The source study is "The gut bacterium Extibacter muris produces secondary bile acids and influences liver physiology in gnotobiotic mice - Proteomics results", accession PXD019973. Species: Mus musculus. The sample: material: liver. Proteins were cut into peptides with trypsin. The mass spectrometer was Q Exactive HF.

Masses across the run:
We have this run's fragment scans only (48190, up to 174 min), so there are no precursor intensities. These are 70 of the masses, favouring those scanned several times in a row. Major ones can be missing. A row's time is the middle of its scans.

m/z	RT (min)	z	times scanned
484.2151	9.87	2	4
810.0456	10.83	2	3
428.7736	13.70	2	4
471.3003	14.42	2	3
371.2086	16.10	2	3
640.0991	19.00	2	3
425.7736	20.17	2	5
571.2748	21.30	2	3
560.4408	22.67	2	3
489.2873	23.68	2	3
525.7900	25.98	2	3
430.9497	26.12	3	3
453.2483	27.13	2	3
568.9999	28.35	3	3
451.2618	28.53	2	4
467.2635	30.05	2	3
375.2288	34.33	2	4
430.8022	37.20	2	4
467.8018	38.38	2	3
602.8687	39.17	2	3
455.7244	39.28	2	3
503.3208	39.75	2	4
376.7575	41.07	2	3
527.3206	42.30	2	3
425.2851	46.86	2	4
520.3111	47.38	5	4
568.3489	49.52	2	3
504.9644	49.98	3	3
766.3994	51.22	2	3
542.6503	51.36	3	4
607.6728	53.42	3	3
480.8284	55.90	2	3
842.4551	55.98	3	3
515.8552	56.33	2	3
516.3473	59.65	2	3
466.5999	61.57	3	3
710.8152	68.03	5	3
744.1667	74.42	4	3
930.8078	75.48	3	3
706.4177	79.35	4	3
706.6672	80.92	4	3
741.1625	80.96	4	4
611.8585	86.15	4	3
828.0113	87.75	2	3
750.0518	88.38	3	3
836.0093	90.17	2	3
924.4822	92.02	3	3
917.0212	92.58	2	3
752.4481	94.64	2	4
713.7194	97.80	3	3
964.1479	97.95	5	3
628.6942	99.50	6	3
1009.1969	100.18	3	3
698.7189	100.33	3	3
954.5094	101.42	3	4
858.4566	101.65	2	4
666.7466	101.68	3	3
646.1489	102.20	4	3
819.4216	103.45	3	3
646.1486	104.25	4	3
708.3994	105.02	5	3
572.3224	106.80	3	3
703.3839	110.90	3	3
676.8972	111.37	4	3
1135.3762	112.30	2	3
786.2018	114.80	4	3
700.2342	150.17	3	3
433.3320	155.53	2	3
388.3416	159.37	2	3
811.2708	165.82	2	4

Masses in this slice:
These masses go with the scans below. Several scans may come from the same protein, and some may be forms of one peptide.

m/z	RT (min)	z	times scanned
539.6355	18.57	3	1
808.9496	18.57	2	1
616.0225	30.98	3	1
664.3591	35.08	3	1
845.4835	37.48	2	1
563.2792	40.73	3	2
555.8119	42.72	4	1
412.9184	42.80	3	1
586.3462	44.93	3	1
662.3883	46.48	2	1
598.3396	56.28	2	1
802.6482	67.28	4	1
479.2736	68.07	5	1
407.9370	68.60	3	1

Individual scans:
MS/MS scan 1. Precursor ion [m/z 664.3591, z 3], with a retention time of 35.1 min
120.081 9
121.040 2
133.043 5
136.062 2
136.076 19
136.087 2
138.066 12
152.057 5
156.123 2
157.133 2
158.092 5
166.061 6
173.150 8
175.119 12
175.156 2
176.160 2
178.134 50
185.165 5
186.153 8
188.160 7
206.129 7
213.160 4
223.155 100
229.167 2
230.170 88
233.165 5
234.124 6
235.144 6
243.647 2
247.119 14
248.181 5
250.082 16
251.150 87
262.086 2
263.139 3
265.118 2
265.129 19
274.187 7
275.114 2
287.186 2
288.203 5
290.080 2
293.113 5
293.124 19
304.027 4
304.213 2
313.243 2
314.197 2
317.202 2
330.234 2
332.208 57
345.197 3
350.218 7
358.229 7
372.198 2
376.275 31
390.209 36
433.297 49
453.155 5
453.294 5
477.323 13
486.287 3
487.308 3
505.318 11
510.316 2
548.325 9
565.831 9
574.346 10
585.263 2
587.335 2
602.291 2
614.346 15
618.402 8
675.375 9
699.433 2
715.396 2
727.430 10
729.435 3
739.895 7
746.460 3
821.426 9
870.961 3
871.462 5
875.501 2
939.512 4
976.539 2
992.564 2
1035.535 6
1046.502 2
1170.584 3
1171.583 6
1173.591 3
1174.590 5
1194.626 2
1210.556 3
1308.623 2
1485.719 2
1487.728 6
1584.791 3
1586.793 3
Assigned peaks: 376.275 (y1 +K[TMT6plex]); 433.297 (y2 +G); 548.325 (y3 +D); 453.294 (y4 2+ +K[TMT6plex]); 510.316 (y5 2+ +N); 574.346 (y6 2+ +Q); 675.375 (y8 2+ +SD); 739.895 (y9 2+ +E); 821.426 (y10 2+ +Y); 870.961 (y11 2+ +V); 251.150 (b2 +HL); 350.218 (b3 +V); 565.831 (y6-NH3 2+); 332.208 (b3-H2O); 223.155 (a2); 185.165 (int(LV-CO)); 213.160 (int(LV)); 235.144 (int(VY-CO)); 263.139 (int(VY)); 265.118 (int(YE-CO)); 293.113 (int(YE)); 587.335 (int(NK[TMT6plex]D)); 715.396 (int(DQNK[TMT6plex])); 136.076 (Y immonium); 230.170 (whole tag)
Peptide call: HLVYESDQNK[TMT6plex]DGK[TMT6plex] [very strong]
Source protein: Calumenin (Calu, O35887)

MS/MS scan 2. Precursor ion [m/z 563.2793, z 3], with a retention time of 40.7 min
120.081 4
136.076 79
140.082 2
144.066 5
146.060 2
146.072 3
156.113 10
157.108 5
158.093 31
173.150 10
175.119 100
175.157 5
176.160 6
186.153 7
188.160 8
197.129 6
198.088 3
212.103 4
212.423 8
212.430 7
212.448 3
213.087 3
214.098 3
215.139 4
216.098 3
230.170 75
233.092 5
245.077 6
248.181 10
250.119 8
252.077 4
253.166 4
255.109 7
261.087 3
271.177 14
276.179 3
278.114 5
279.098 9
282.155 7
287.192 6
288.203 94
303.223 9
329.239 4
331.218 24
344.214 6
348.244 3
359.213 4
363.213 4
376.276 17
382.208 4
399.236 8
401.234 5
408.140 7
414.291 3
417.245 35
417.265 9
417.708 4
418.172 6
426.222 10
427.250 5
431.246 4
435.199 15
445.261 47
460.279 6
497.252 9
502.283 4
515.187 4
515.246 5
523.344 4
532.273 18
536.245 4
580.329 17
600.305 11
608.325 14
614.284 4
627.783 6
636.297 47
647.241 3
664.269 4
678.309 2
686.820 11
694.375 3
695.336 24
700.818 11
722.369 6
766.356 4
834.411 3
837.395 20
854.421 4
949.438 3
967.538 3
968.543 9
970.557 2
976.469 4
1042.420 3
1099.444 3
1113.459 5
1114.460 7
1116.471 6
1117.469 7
Assigned peaks: 175.119 (y1 +R); 288.203 (y2 +I); 417.245 (y3 +E); 532.273 (y4 +D); 695.336 (y5 +Y); 426.222 (y6 2+ +R); 331.218 (b1 +[TMT6plex]-T); 445.261 (b2 +N); 608.325 (b3 +Y); 722.369 (b4 +N); 837.395 (b5 +D); 497.252 (b6 2+ +R); 636.297 (b8 2+ +YD); 700.818 (b9 2+ +E); 157.108 (y1-H2O); 158.093 (y1-NH3); 271.177 (y2-NH3); 399.236 (y3-H2O); 515.246 (y4-NH3); 678.309 (y5-NH3); 834.411 (y6-NH3); 417.708 (y6-NH3 2+); 949.438 (y7-NH3); 427.250 (b2-H2O); 976.469 (b6-NH3); 627.783 (b8-NH3 2+); 303.223 (a1); 417.265 (a2); 580.329 (a3); 694.375 (a4); 245.077 (int(DE)); 250.119 (int(NY-CO)); 278.114 (int(NY)); 279.098 (int(YD)); 408.140 (int(YDE)); 435.199 (int(DRY)); 136.076 (Y immonium); 230.170 (whole tag)
Peptide call: [TMT6plex]-TNYNDRYDEIR [very strong]
Source protein: Large ribosomal subunit protein eL8 (Rpl7a, P12970)

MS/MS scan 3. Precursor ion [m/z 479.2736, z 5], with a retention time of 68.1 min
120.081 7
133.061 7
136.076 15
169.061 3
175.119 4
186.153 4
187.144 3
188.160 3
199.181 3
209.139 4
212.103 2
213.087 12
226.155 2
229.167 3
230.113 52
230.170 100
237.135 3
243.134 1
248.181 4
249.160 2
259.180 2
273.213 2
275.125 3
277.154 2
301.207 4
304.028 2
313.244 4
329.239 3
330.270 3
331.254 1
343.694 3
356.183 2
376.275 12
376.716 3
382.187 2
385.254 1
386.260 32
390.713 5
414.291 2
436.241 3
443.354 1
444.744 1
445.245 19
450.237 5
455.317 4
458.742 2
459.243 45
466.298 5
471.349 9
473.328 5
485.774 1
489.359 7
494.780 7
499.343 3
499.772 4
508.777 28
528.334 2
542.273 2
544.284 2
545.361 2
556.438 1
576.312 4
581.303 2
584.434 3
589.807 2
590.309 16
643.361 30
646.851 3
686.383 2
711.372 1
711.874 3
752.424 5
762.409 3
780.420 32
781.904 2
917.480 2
Assigned peaks: 133.061 (y1 +N); 230.113 (y2 +P); 301.207 (b1 +[TMT6plex]-A); 414.291 (b2 +L); 528.334 (b3 +N); 643.361 (b4 +D); 780.420 (b5 +H); 390.713 (b5 2+); 917.480 (b6 +H); 459.243 (b6 2+); 508.777 (b7 2+ +V); 590.309 (b8 2+ +Y); 646.851 (b9 2+ +L); 711.372 (b10 2+ +E); 212.103 (y2-H2O); 213.087 (y2-NH3); 762.409 (b5-H2O); 450.237 (b6-H2O 2+); 499.772 (b7-H2O 2+); 581.303 (b8-H2O 2+); 273.213 (a1); 752.424 (a5); 209.139 (int(HV-CO)); 237.135 (int(HV)); 243.134 (int(LE)); 249.160 (int(YL-CO)); 275.125 (int(HH)); 277.154 (int(YL)); 443.354 (int(LK[TMT6plex]-CO)); 455.317 (int(K[TMT6plex]P)); 471.349 (int(LK[TMT6plex])); 584.434 (int(LLK[TMT6plex])); 136.076 (Y immonium); 230.170 (whole tag)
Peptide call: [TMT6plex]-ALNDHHVYLEGTLLK[TMT6plex]PN [very strong]
Source protein: Fructose-bisphosphate aldolase B (Aldob, Q91Y97)

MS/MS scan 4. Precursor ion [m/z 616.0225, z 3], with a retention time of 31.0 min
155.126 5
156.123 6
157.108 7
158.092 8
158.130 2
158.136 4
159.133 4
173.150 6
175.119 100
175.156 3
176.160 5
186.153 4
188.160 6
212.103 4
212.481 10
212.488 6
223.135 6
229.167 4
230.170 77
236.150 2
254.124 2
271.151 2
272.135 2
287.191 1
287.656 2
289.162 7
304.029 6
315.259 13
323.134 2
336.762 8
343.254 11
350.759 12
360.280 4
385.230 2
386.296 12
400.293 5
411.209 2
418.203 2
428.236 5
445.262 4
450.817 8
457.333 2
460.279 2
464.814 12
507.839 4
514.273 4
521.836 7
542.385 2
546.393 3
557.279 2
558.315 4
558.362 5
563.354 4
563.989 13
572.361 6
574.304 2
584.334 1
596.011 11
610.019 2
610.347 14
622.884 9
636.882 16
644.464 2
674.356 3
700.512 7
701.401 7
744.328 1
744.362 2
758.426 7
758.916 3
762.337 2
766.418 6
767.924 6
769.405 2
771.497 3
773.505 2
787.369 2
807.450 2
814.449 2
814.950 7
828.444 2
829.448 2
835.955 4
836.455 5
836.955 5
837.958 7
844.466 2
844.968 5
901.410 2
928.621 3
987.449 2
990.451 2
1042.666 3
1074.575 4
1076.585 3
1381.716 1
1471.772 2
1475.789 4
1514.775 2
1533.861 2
Assigned peaks: 175.119 (y1 +R); 445.262 (y3 +NR); 223.135 (y3 2+); 574.304 (y4 +E); 287.656 (y4 2+); 343.254 (b1 +[TMT6plex]-I); 700.512 (b2 +K[TMT6plex]); 350.759 (b2 2+); 400.293 (b3 2+ +V); 928.621 (b4 +E); 464.814 (b4 2+); 1042.666 (b5 +N); 521.836 (b5 2+); 572.361 (b6 2+ +T); 636.882 (b7 2+ +E); 701.401 (b8 2+ +E); 758.426 (b9 2+ +N); 157.108 (y1-H2O); 158.092 (y1-NH3); 428.236 (y3-NH3); 557.279 (y4-NH3); 787.369 (y6-NH3); 901.410 (y7-NH3); 563.354 (b6-H2O 2+); 315.259 (a1); 610.019 (precursor-H2O 3+); 610.347 (precursor-NH3 3+); 271.151 (int(NR)); 457.333 (int(K[TMT6plex]V)); 230.170 (whole tag)
Peptide call: [TMT6plex]-IK[TMT6plex]VENTEENRR [very strong]
Source protein: Fructose-bisphosphate aldolase B (Aldob, Q91Y97)

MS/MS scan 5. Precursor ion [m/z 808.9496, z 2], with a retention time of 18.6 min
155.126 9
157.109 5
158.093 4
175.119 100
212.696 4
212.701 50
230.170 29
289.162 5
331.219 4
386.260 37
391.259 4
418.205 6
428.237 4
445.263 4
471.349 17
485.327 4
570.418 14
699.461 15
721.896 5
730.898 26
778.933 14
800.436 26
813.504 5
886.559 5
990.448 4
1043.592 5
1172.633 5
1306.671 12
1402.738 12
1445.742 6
Compared with scan 4, this peptide measures about 229.16 Da lighter. Shared peaks include scan 4's y1 and y3. Moved by the same mass: scan 4's b2 to 471.349, b4 to 699.461, b5 to 813.504.
Assigned peaks: 175.119 (y1 +R); 331.219 (y2 +R); 445.263 (y3 +N); 471.349 (b2 +IK[TMT6plex]); 570.418 (b3 +V); 699.461 (b4 +E); 813.504 (b5 +N); 1043.592 (b7 +TE); 1172.633 (b8 +E); 721.896 (b10 2+ +NR); 157.109 (y1-H2O); 158.093 (y1-NH3); 428.237 (y3-NH3); 800.436 (precursor-NH3 2+); 230.170 (whole tag)
Peptide call: IK[TMT6plex]VENTEENRR [very strong]
Source protein: Fructose-bisphosphate aldolase B (Aldob, Q91Y97)

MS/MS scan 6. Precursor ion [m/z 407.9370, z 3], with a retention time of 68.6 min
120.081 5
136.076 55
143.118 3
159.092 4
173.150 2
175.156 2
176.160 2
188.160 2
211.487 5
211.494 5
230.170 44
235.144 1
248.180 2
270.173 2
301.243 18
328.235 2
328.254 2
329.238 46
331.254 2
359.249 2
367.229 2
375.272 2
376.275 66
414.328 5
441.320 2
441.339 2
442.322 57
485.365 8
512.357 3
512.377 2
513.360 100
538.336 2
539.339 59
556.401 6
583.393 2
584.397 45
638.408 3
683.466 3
Assigned peaks: 376.275 (y1 +K[TMT6plex]); 539.339 (y2 +Y); 270.173 (y2 2+); 638.408 (y3 +V); 329.238 (b1 +[TMT6plex]-V); 442.322 (b2 +L); 513.360 (b3 +A); 584.397 (b4 +A); 683.466 (b5 +V); 359.249 (y1-NH3); 301.243 (a1); 414.328 (a2); 485.365 (a3); 556.401 (a4); 136.076 (Y immonium); 230.170 (whole tag)
Peptide call: [TMT6plex]-VLAAVYK[TMT6plex] [very strong]
Source protein: Fructose-bisphosphate aldolase B (Aldob, Q91Y97) (or a close relative)

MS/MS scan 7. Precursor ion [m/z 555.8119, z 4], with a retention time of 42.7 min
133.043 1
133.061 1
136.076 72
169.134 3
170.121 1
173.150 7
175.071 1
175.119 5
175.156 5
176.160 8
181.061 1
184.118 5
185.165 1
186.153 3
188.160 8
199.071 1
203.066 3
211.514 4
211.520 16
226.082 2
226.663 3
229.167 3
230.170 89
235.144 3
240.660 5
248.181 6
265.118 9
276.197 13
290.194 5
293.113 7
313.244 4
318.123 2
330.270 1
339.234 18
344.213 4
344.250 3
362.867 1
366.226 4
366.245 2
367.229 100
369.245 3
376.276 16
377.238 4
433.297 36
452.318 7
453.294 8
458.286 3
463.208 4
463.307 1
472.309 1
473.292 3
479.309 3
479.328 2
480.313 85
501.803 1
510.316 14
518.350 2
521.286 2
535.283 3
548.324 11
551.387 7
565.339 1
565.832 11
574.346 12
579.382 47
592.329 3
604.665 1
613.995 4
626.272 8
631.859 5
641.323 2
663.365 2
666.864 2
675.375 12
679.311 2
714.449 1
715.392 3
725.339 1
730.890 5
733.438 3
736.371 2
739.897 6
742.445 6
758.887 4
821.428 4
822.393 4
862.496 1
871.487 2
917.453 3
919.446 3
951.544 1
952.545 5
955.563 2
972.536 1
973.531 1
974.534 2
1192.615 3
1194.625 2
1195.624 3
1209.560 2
Compared with scan 1, this peptide measures about 229.16 Da heavier. The peaks in common include scan 1's y2, y3, y4 2+, y5 2+, y6 2+, y8 2+, y9 2+ and y10 2+. Shifted by that mass: that scan's b2 to 480.313, b3 to 579.382.
Assigned peaks: 376.276 (y1 +K[TMT6plex]); 433.297 (y2 +G); 548.324 (y3 +D); 453.294 (y4 2+ +K[TMT6plex]); 510.316 (y5 2+ +N); 574.346 (y6 2+ +Q); 631.859 (y7 2+ +D); 675.375 (y8 2+ +S); 739.897 (y9 2+ +E); 821.428 (y10 2+ +Y); 367.229 (b1 +[TMT6plex]-H); 184.118 (b1 2+); 480.313 (b2 +L); 240.660 (b2 2+); 579.382 (b3 +V); 290.194 (b3 2+); 742.445 (b4 +Y); 871.487 (b5 +E); 501.803 (y5-NH3 2+); 565.339 (y6-H2O 2+); 565.832 (y6-NH3 2+); 666.864 (y8-NH3 2+); 730.890 (y9-H2O 2+); 339.234 (a1); 452.318 (a2); 551.387 (a3); 714.449 (a4); 175.071 (int(SD-CO)); 203.066 (int(SD)); 265.118 (int(YE-CO)); 293.113 (int(YE)); 472.309 (int(NK[TMT6plex])); 473.292 (int(K[TMT6plex]D)); 715.392 (int(DQNK[TMT6plex])); 136.076 (Y immonium); 230.170 (whole tag)
Peptide call: [TMT6plex]-HLVYESDQNK[TMT6plex]DGK[TMT6plex] [very strong]
Source protein: Calumenin (Calu, O35887)

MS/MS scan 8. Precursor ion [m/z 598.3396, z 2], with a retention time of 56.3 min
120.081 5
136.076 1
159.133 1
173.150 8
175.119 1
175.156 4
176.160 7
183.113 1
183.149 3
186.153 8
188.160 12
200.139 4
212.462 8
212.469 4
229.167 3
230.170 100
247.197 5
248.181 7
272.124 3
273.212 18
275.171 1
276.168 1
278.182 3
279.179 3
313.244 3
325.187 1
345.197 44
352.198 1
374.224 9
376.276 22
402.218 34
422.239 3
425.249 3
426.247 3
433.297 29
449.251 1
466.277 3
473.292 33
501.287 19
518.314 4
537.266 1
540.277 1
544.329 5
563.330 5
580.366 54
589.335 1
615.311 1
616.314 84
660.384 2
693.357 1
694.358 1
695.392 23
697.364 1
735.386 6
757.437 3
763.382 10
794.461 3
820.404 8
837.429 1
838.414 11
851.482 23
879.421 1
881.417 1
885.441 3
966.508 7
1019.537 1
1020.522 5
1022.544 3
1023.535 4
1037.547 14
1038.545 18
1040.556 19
Assigned peaks: 376.276 (y1 +K[TMT6plex]); 433.297 (y2 +G); 580.366 (y3 +F); 695.392 (y4 +D); 794.461 (y5 +V); 851.482 (y6 +G); 426.247 (y6 2+); 345.197 (b1 +[TMT6plex]-D); 402.218 (b2 +G); 501.287 (b3 +V); 616.314 (b4 +D); 763.382 (b5 +F); 820.404 (b6 +G); 374.224 (a2); 473.292 (a3); 735.386 (a5); 589.335 (precursor-H2O 2+); 272.124 (int(GVD)); 120.081 (F immonium); 230.170 (whole tag)
Peptide call: [TMT6plex]-DGVDFGK[TMT6plex] [very strong]
Source protein: Fructose-bisphosphate aldolase B (Aldob, Q91Y97)

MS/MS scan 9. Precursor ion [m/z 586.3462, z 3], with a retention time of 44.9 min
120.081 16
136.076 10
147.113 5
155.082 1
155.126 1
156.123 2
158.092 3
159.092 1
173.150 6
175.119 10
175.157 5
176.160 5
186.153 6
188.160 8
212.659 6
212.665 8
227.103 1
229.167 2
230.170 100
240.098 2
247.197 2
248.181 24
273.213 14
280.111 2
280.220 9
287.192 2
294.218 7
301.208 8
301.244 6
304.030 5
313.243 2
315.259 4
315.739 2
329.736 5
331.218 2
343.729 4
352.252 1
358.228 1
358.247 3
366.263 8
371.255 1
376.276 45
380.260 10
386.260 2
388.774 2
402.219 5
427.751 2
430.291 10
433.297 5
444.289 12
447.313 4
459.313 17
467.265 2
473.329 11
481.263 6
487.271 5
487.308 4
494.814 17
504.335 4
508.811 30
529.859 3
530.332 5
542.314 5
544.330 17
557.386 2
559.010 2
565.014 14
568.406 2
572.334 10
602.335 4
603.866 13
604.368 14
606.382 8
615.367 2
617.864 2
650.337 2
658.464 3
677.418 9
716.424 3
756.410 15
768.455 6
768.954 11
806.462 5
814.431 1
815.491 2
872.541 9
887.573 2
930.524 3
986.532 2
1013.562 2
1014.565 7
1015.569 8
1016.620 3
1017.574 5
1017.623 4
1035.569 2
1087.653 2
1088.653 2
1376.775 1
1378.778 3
Assigned peaks: 376.276 (y1 +K[TMT6plex]); 294.218 (b1 2+ +[TMT6plex]-K[TMT6plex]); 658.464 (b2 +A); 329.736 (b2 2+); 380.260 (b3 2+ +T); 887.573 (b4 +Q); 444.289 (b4 2+); 1016.620 (b5 +E); 508.811 (b5 2+); 1087.653 (b6 +A); 544.330 (b6 2+); 617.864 (b7 2+ +F); 459.313 (y2-CH4SO); 606.382 (y3-CH4SO); 677.418 (y4-CH4SO); 806.462 (y5-CH4SO); 1035.569 (y7-CH4SO); 371.255 (b3-H2O 2+); 565.014 (precursor-CH4SO 3+); 120.081 (F immonium); 230.170 (whole tag); 1088.653 (b6 M+1)
Peptide call: [TMT6plex]-K[TMT6plex]ATQEAFM[Oxidation]K[TMT6plex] [very strong]
Source protein: Fructose-bisphosphate aldolase B (Aldob, Q91Y97)

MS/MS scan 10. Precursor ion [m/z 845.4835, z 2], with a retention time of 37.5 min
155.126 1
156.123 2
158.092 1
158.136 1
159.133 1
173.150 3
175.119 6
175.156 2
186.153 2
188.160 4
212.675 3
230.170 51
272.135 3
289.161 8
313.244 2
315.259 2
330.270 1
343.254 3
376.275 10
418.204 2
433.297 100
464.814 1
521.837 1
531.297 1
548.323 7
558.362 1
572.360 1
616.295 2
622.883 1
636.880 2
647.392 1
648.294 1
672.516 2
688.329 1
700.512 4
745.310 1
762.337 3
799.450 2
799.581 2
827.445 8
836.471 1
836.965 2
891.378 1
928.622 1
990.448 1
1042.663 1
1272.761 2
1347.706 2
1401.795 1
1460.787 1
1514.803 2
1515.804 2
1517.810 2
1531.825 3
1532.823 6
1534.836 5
Relative to scan 4, the neutral mass is about 156.09 Da lighter. Recurring here: scan 4's b1, b2, b4, b5, b5 2+, b6 2+, b7 2+ and y1. Shifted by that mass: that scan's y3 to 289.161 (y2 here), y4 to 418.204 (y3 here).
Assigned peaks: 175.119 (y1 +R); 289.161 (y2 +N); 418.204 (y3 +E); 648.294 (y5 +TE); 762.337 (y6 +N); 891.378 (y7 +E); 990.448 (y8 +V); 1347.706 (y9 +K[TMT6plex]); 343.254 (b1 +[TMT6plex]-I); 700.512 (b2 +K[TMT6plex]); 799.581 (b3 +V); 928.622 (b4 +E); 1042.663 (b5 +N); 521.837 (b5 2+); 572.360 (b6 2+ +T); 1272.761 (b7 +E); 636.880 (b7 2+); 1401.795 (b8 +E); 158.092 (y1-NH3); 272.135 (y2-NH3); 745.310 (y6-NH3); 315.259 (a1); 672.516 (a2); 836.471 (precursor-H2O 2+); 836.965 (precursor-NH3 2+); 230.170 (whole tag)
Peptide call: [TMT6plex]-IK[TMT6plex]VENTEENR [very strong]
Source protein: Fructose-bisphosphate aldolase B (Aldob, Q91Y97)

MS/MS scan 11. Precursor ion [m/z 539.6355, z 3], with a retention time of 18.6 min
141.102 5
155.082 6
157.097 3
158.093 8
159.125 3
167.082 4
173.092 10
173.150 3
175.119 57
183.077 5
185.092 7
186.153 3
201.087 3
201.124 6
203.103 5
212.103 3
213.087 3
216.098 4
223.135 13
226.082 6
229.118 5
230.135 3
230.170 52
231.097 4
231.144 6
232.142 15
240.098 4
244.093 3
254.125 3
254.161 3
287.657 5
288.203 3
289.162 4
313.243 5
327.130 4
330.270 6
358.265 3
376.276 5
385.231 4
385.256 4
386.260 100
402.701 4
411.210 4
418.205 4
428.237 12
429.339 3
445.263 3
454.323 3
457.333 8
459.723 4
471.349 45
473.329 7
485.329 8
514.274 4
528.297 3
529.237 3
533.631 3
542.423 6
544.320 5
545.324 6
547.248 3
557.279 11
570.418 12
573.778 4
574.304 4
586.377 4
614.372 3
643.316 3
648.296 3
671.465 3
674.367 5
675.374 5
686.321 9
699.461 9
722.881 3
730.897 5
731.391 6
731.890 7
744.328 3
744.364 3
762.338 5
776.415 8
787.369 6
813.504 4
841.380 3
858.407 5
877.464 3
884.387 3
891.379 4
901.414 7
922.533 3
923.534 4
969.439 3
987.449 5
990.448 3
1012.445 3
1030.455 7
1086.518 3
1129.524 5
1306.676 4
Same neutral mass as scan 5, in a different charge state and at about the same time. Recurring here: that scan's b2, b3, b4, b5, y1 and y3.
Assigned peaks: 175.119 (y1 +R); 445.263 (y3 +NR); 223.135 (y3 2+); 574.304 (y4 +E); 287.657 (y4 2+); 402.701 (y6 2+ +TE); 459.723 (y7 2+ +N); 573.778 (y9 2+ +VE); 471.349 (b2 +IK[TMT6plex]); 570.418 (b3 +V); 699.461 (b4 +E); 813.504 (b5 +N); 158.093 (y1-NH3); 428.237 (y3-NH3); 557.279 (y4-NH3); 686.321 (y5-NH3); 787.369 (y6-NH3); 901.414 (y7-NH3); 1030.455 (y8-NH3); 1129.524 (y9-NH3); 454.323 (b2-NH3); 542.423 (a3); 671.465 (a4); 533.631 (precursor-H2O 3+); 529.237 (int(EENR)); 586.377 (int(K[TMT6plex]VE)); 230.170 (whole tag)
Peptide call: IK[TMT6plex]VENTEENRR [very strong]
Source protein: Fructose-bisphosphate aldolase B (Aldob, Q91Y97)

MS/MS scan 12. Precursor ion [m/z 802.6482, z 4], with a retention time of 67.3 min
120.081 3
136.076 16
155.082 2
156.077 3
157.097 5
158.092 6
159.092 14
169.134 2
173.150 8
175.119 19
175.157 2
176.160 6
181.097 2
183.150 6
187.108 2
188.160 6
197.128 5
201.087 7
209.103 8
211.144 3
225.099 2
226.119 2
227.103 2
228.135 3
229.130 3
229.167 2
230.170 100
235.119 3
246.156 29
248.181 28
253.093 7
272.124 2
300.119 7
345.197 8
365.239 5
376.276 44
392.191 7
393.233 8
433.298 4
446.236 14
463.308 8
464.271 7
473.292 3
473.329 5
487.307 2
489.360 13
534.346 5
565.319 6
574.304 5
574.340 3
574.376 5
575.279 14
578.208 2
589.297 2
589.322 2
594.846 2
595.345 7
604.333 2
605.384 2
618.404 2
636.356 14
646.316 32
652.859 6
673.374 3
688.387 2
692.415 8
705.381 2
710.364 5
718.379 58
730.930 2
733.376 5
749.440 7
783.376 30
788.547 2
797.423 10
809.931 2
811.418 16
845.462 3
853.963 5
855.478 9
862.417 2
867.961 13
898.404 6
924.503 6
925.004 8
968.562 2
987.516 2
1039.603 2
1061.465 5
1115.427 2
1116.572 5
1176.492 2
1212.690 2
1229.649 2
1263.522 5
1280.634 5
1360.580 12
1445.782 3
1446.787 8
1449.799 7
Assigned peaks: 175.119 (y1 +R); 246.156 (y2 +A); 446.236 (y4 +AE); 575.279 (y5 +E); 646.316 (y6 +A); 783.376 (y7 +H); 392.191 (y7 2+); 898.404 (y8 +D); 1061.465 (y9 +Y); 1176.492 (y10 +D); 1263.522 (y11 +S); 1360.580 (y12 +P); 604.333 (b3 +MDK[TMT6plex]); 733.376 (b4 +E); 862.417 (b5 +E); 718.379 (b8 2+ +TK[TMT6plex]D); 811.418 (b9 2+ +W); 867.961 (b10 2+ +I); 924.503 (b11 2+ +L); 158.092 (y1-NH3); 229.130 (y2-NH3); 705.381 (a4); 272.124 (int(AEA)); 300.119 (int(PSD)); 574.340 (int(TK[TMT6plex]D)); 578.208 (int(PSDYD)); 136.076 (Y immonium); 159.092 (W immonium); 230.170 (whole tag); 925.004 (b11 2+ M+1)
Peptide call: MDK[TMT6plex]EETK[TMT6plex]DWILPSDYDHAEAEAR [very strong]
Source protein: Calumenin (Calu, O35887)

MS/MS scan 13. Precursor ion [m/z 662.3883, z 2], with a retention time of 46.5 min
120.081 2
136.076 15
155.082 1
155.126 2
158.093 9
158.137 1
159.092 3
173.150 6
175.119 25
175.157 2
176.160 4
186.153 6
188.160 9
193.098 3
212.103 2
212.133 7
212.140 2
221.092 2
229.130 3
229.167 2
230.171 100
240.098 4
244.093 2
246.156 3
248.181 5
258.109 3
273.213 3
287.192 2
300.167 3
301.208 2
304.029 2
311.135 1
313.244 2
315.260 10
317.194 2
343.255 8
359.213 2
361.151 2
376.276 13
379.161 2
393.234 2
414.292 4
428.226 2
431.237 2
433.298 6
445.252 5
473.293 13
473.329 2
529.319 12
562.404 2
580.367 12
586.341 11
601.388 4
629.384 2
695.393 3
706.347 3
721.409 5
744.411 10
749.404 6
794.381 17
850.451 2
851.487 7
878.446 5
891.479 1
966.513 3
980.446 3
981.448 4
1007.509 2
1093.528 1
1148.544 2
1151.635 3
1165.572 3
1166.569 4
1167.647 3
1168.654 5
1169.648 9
Relative to scan 8, the neutral mass is about 128.10 Da heavier. Recurring here: that scan's y1, y2, y3, y4 and y6. Shifted by that mass: scan 8's b1 to 473.293 (b2 here), b3 to 629.384 (b4 here), b4 to 744.411 (b5 here), b5 to 891.479 (b6 here).
Assigned peaks: 376.276 (y1 +K[TMT6plex]); 433.298 (y2 +G); 580.367 (y3 +F); 695.393 (y4 +D); 851.487 (y6 +GV); 966.513 (y7 +D); 473.293 (b2 +K[TMT6plex]D); 629.384 (b4 +GV); 744.411 (b5 +D); 891.479 (b6 +F); 601.388 (a4); 120.081 (F immonium); 230.171 (whole tag)
Peptide call: K[TMT6plex]DGVDFGK[TMT6plex] [strong]
Source protein: Fructose-bisphosphate aldolase B (Aldob, Q91Y97)

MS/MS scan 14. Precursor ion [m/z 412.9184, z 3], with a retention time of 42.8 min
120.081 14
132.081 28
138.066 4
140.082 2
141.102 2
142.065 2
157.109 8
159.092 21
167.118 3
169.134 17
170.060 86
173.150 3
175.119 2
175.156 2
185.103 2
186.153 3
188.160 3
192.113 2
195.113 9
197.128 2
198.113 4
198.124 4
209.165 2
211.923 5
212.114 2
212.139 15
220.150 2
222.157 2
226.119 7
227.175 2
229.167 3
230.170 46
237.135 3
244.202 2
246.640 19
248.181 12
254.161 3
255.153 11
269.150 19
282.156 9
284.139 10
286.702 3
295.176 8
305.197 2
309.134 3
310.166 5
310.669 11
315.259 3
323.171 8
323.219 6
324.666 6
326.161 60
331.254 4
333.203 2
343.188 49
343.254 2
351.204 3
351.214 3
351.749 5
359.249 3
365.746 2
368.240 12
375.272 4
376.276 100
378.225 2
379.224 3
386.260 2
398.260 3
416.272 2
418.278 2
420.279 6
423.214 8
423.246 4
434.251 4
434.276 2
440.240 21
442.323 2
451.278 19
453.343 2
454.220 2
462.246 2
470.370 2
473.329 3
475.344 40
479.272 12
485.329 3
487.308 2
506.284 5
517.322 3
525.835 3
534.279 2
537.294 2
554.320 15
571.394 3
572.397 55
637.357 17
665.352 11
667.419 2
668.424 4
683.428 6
Assigned peaks: no ion series assigned
Peptide call: none found

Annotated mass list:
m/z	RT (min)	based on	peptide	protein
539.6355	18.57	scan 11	IK[TMT6plex]VENTEENRR	Aldob
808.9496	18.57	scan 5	IK[TMT6plex]VENTEENRR	Aldob
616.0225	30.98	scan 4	[TMT6plex]-IK[TMT6plex]VENTEENRR	Aldob
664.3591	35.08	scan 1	HLVYESDQNK[TMT6plex]DGK[TMT6plex]	Calu
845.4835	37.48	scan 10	[TMT6plex]-IK[TMT6plex]VENTEENR	Aldob
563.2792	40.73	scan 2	[TMT6plex]-TNYNDRYDEIR	Rpl7a
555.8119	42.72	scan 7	[TMT6plex]-HLVYESDQNK[TMT6plex]DGK[TMT6plex]	Calu
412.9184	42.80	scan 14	not assigned	-
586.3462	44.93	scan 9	[TMT6plex]-K[TMT6plex]ATQEAFM[Oxidation]K[TMT6plex]	Aldob
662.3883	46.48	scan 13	K[TMT6plex]DGVDFGK[TMT6plex]	Aldob
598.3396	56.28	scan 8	[TMT6plex]-DGVDFGK[TMT6plex]	Aldob
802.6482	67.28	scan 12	MDK[TMT6plex]EETK[TMT6plex]DWILPSDYDHAEAEAR	Calu
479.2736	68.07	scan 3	[TMT6plex]-ALNDHHVYLEGTLLK[TMT6plex]PN	Aldob
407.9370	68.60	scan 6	[TMT6plex]-VLAAVYK[TMT6plex]	Aldob (or a close relative)

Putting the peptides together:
- Scans 1, 7 and 12: 2 peptides of Calumenin (Calu, O35887). These scans cover residues 249-284 of its 315 residues.
- Scans 3, 4, 5, 6, 8, 9, 10, 11 and 13: 7 peptides of Fructose-bisphosphate aldolase B (Aldob, Q91Y97). These scans cover residues 47-57, 140-147, 209-232 and 322-330 of its 364 residues. 1 of the peptides could also come from a close relative.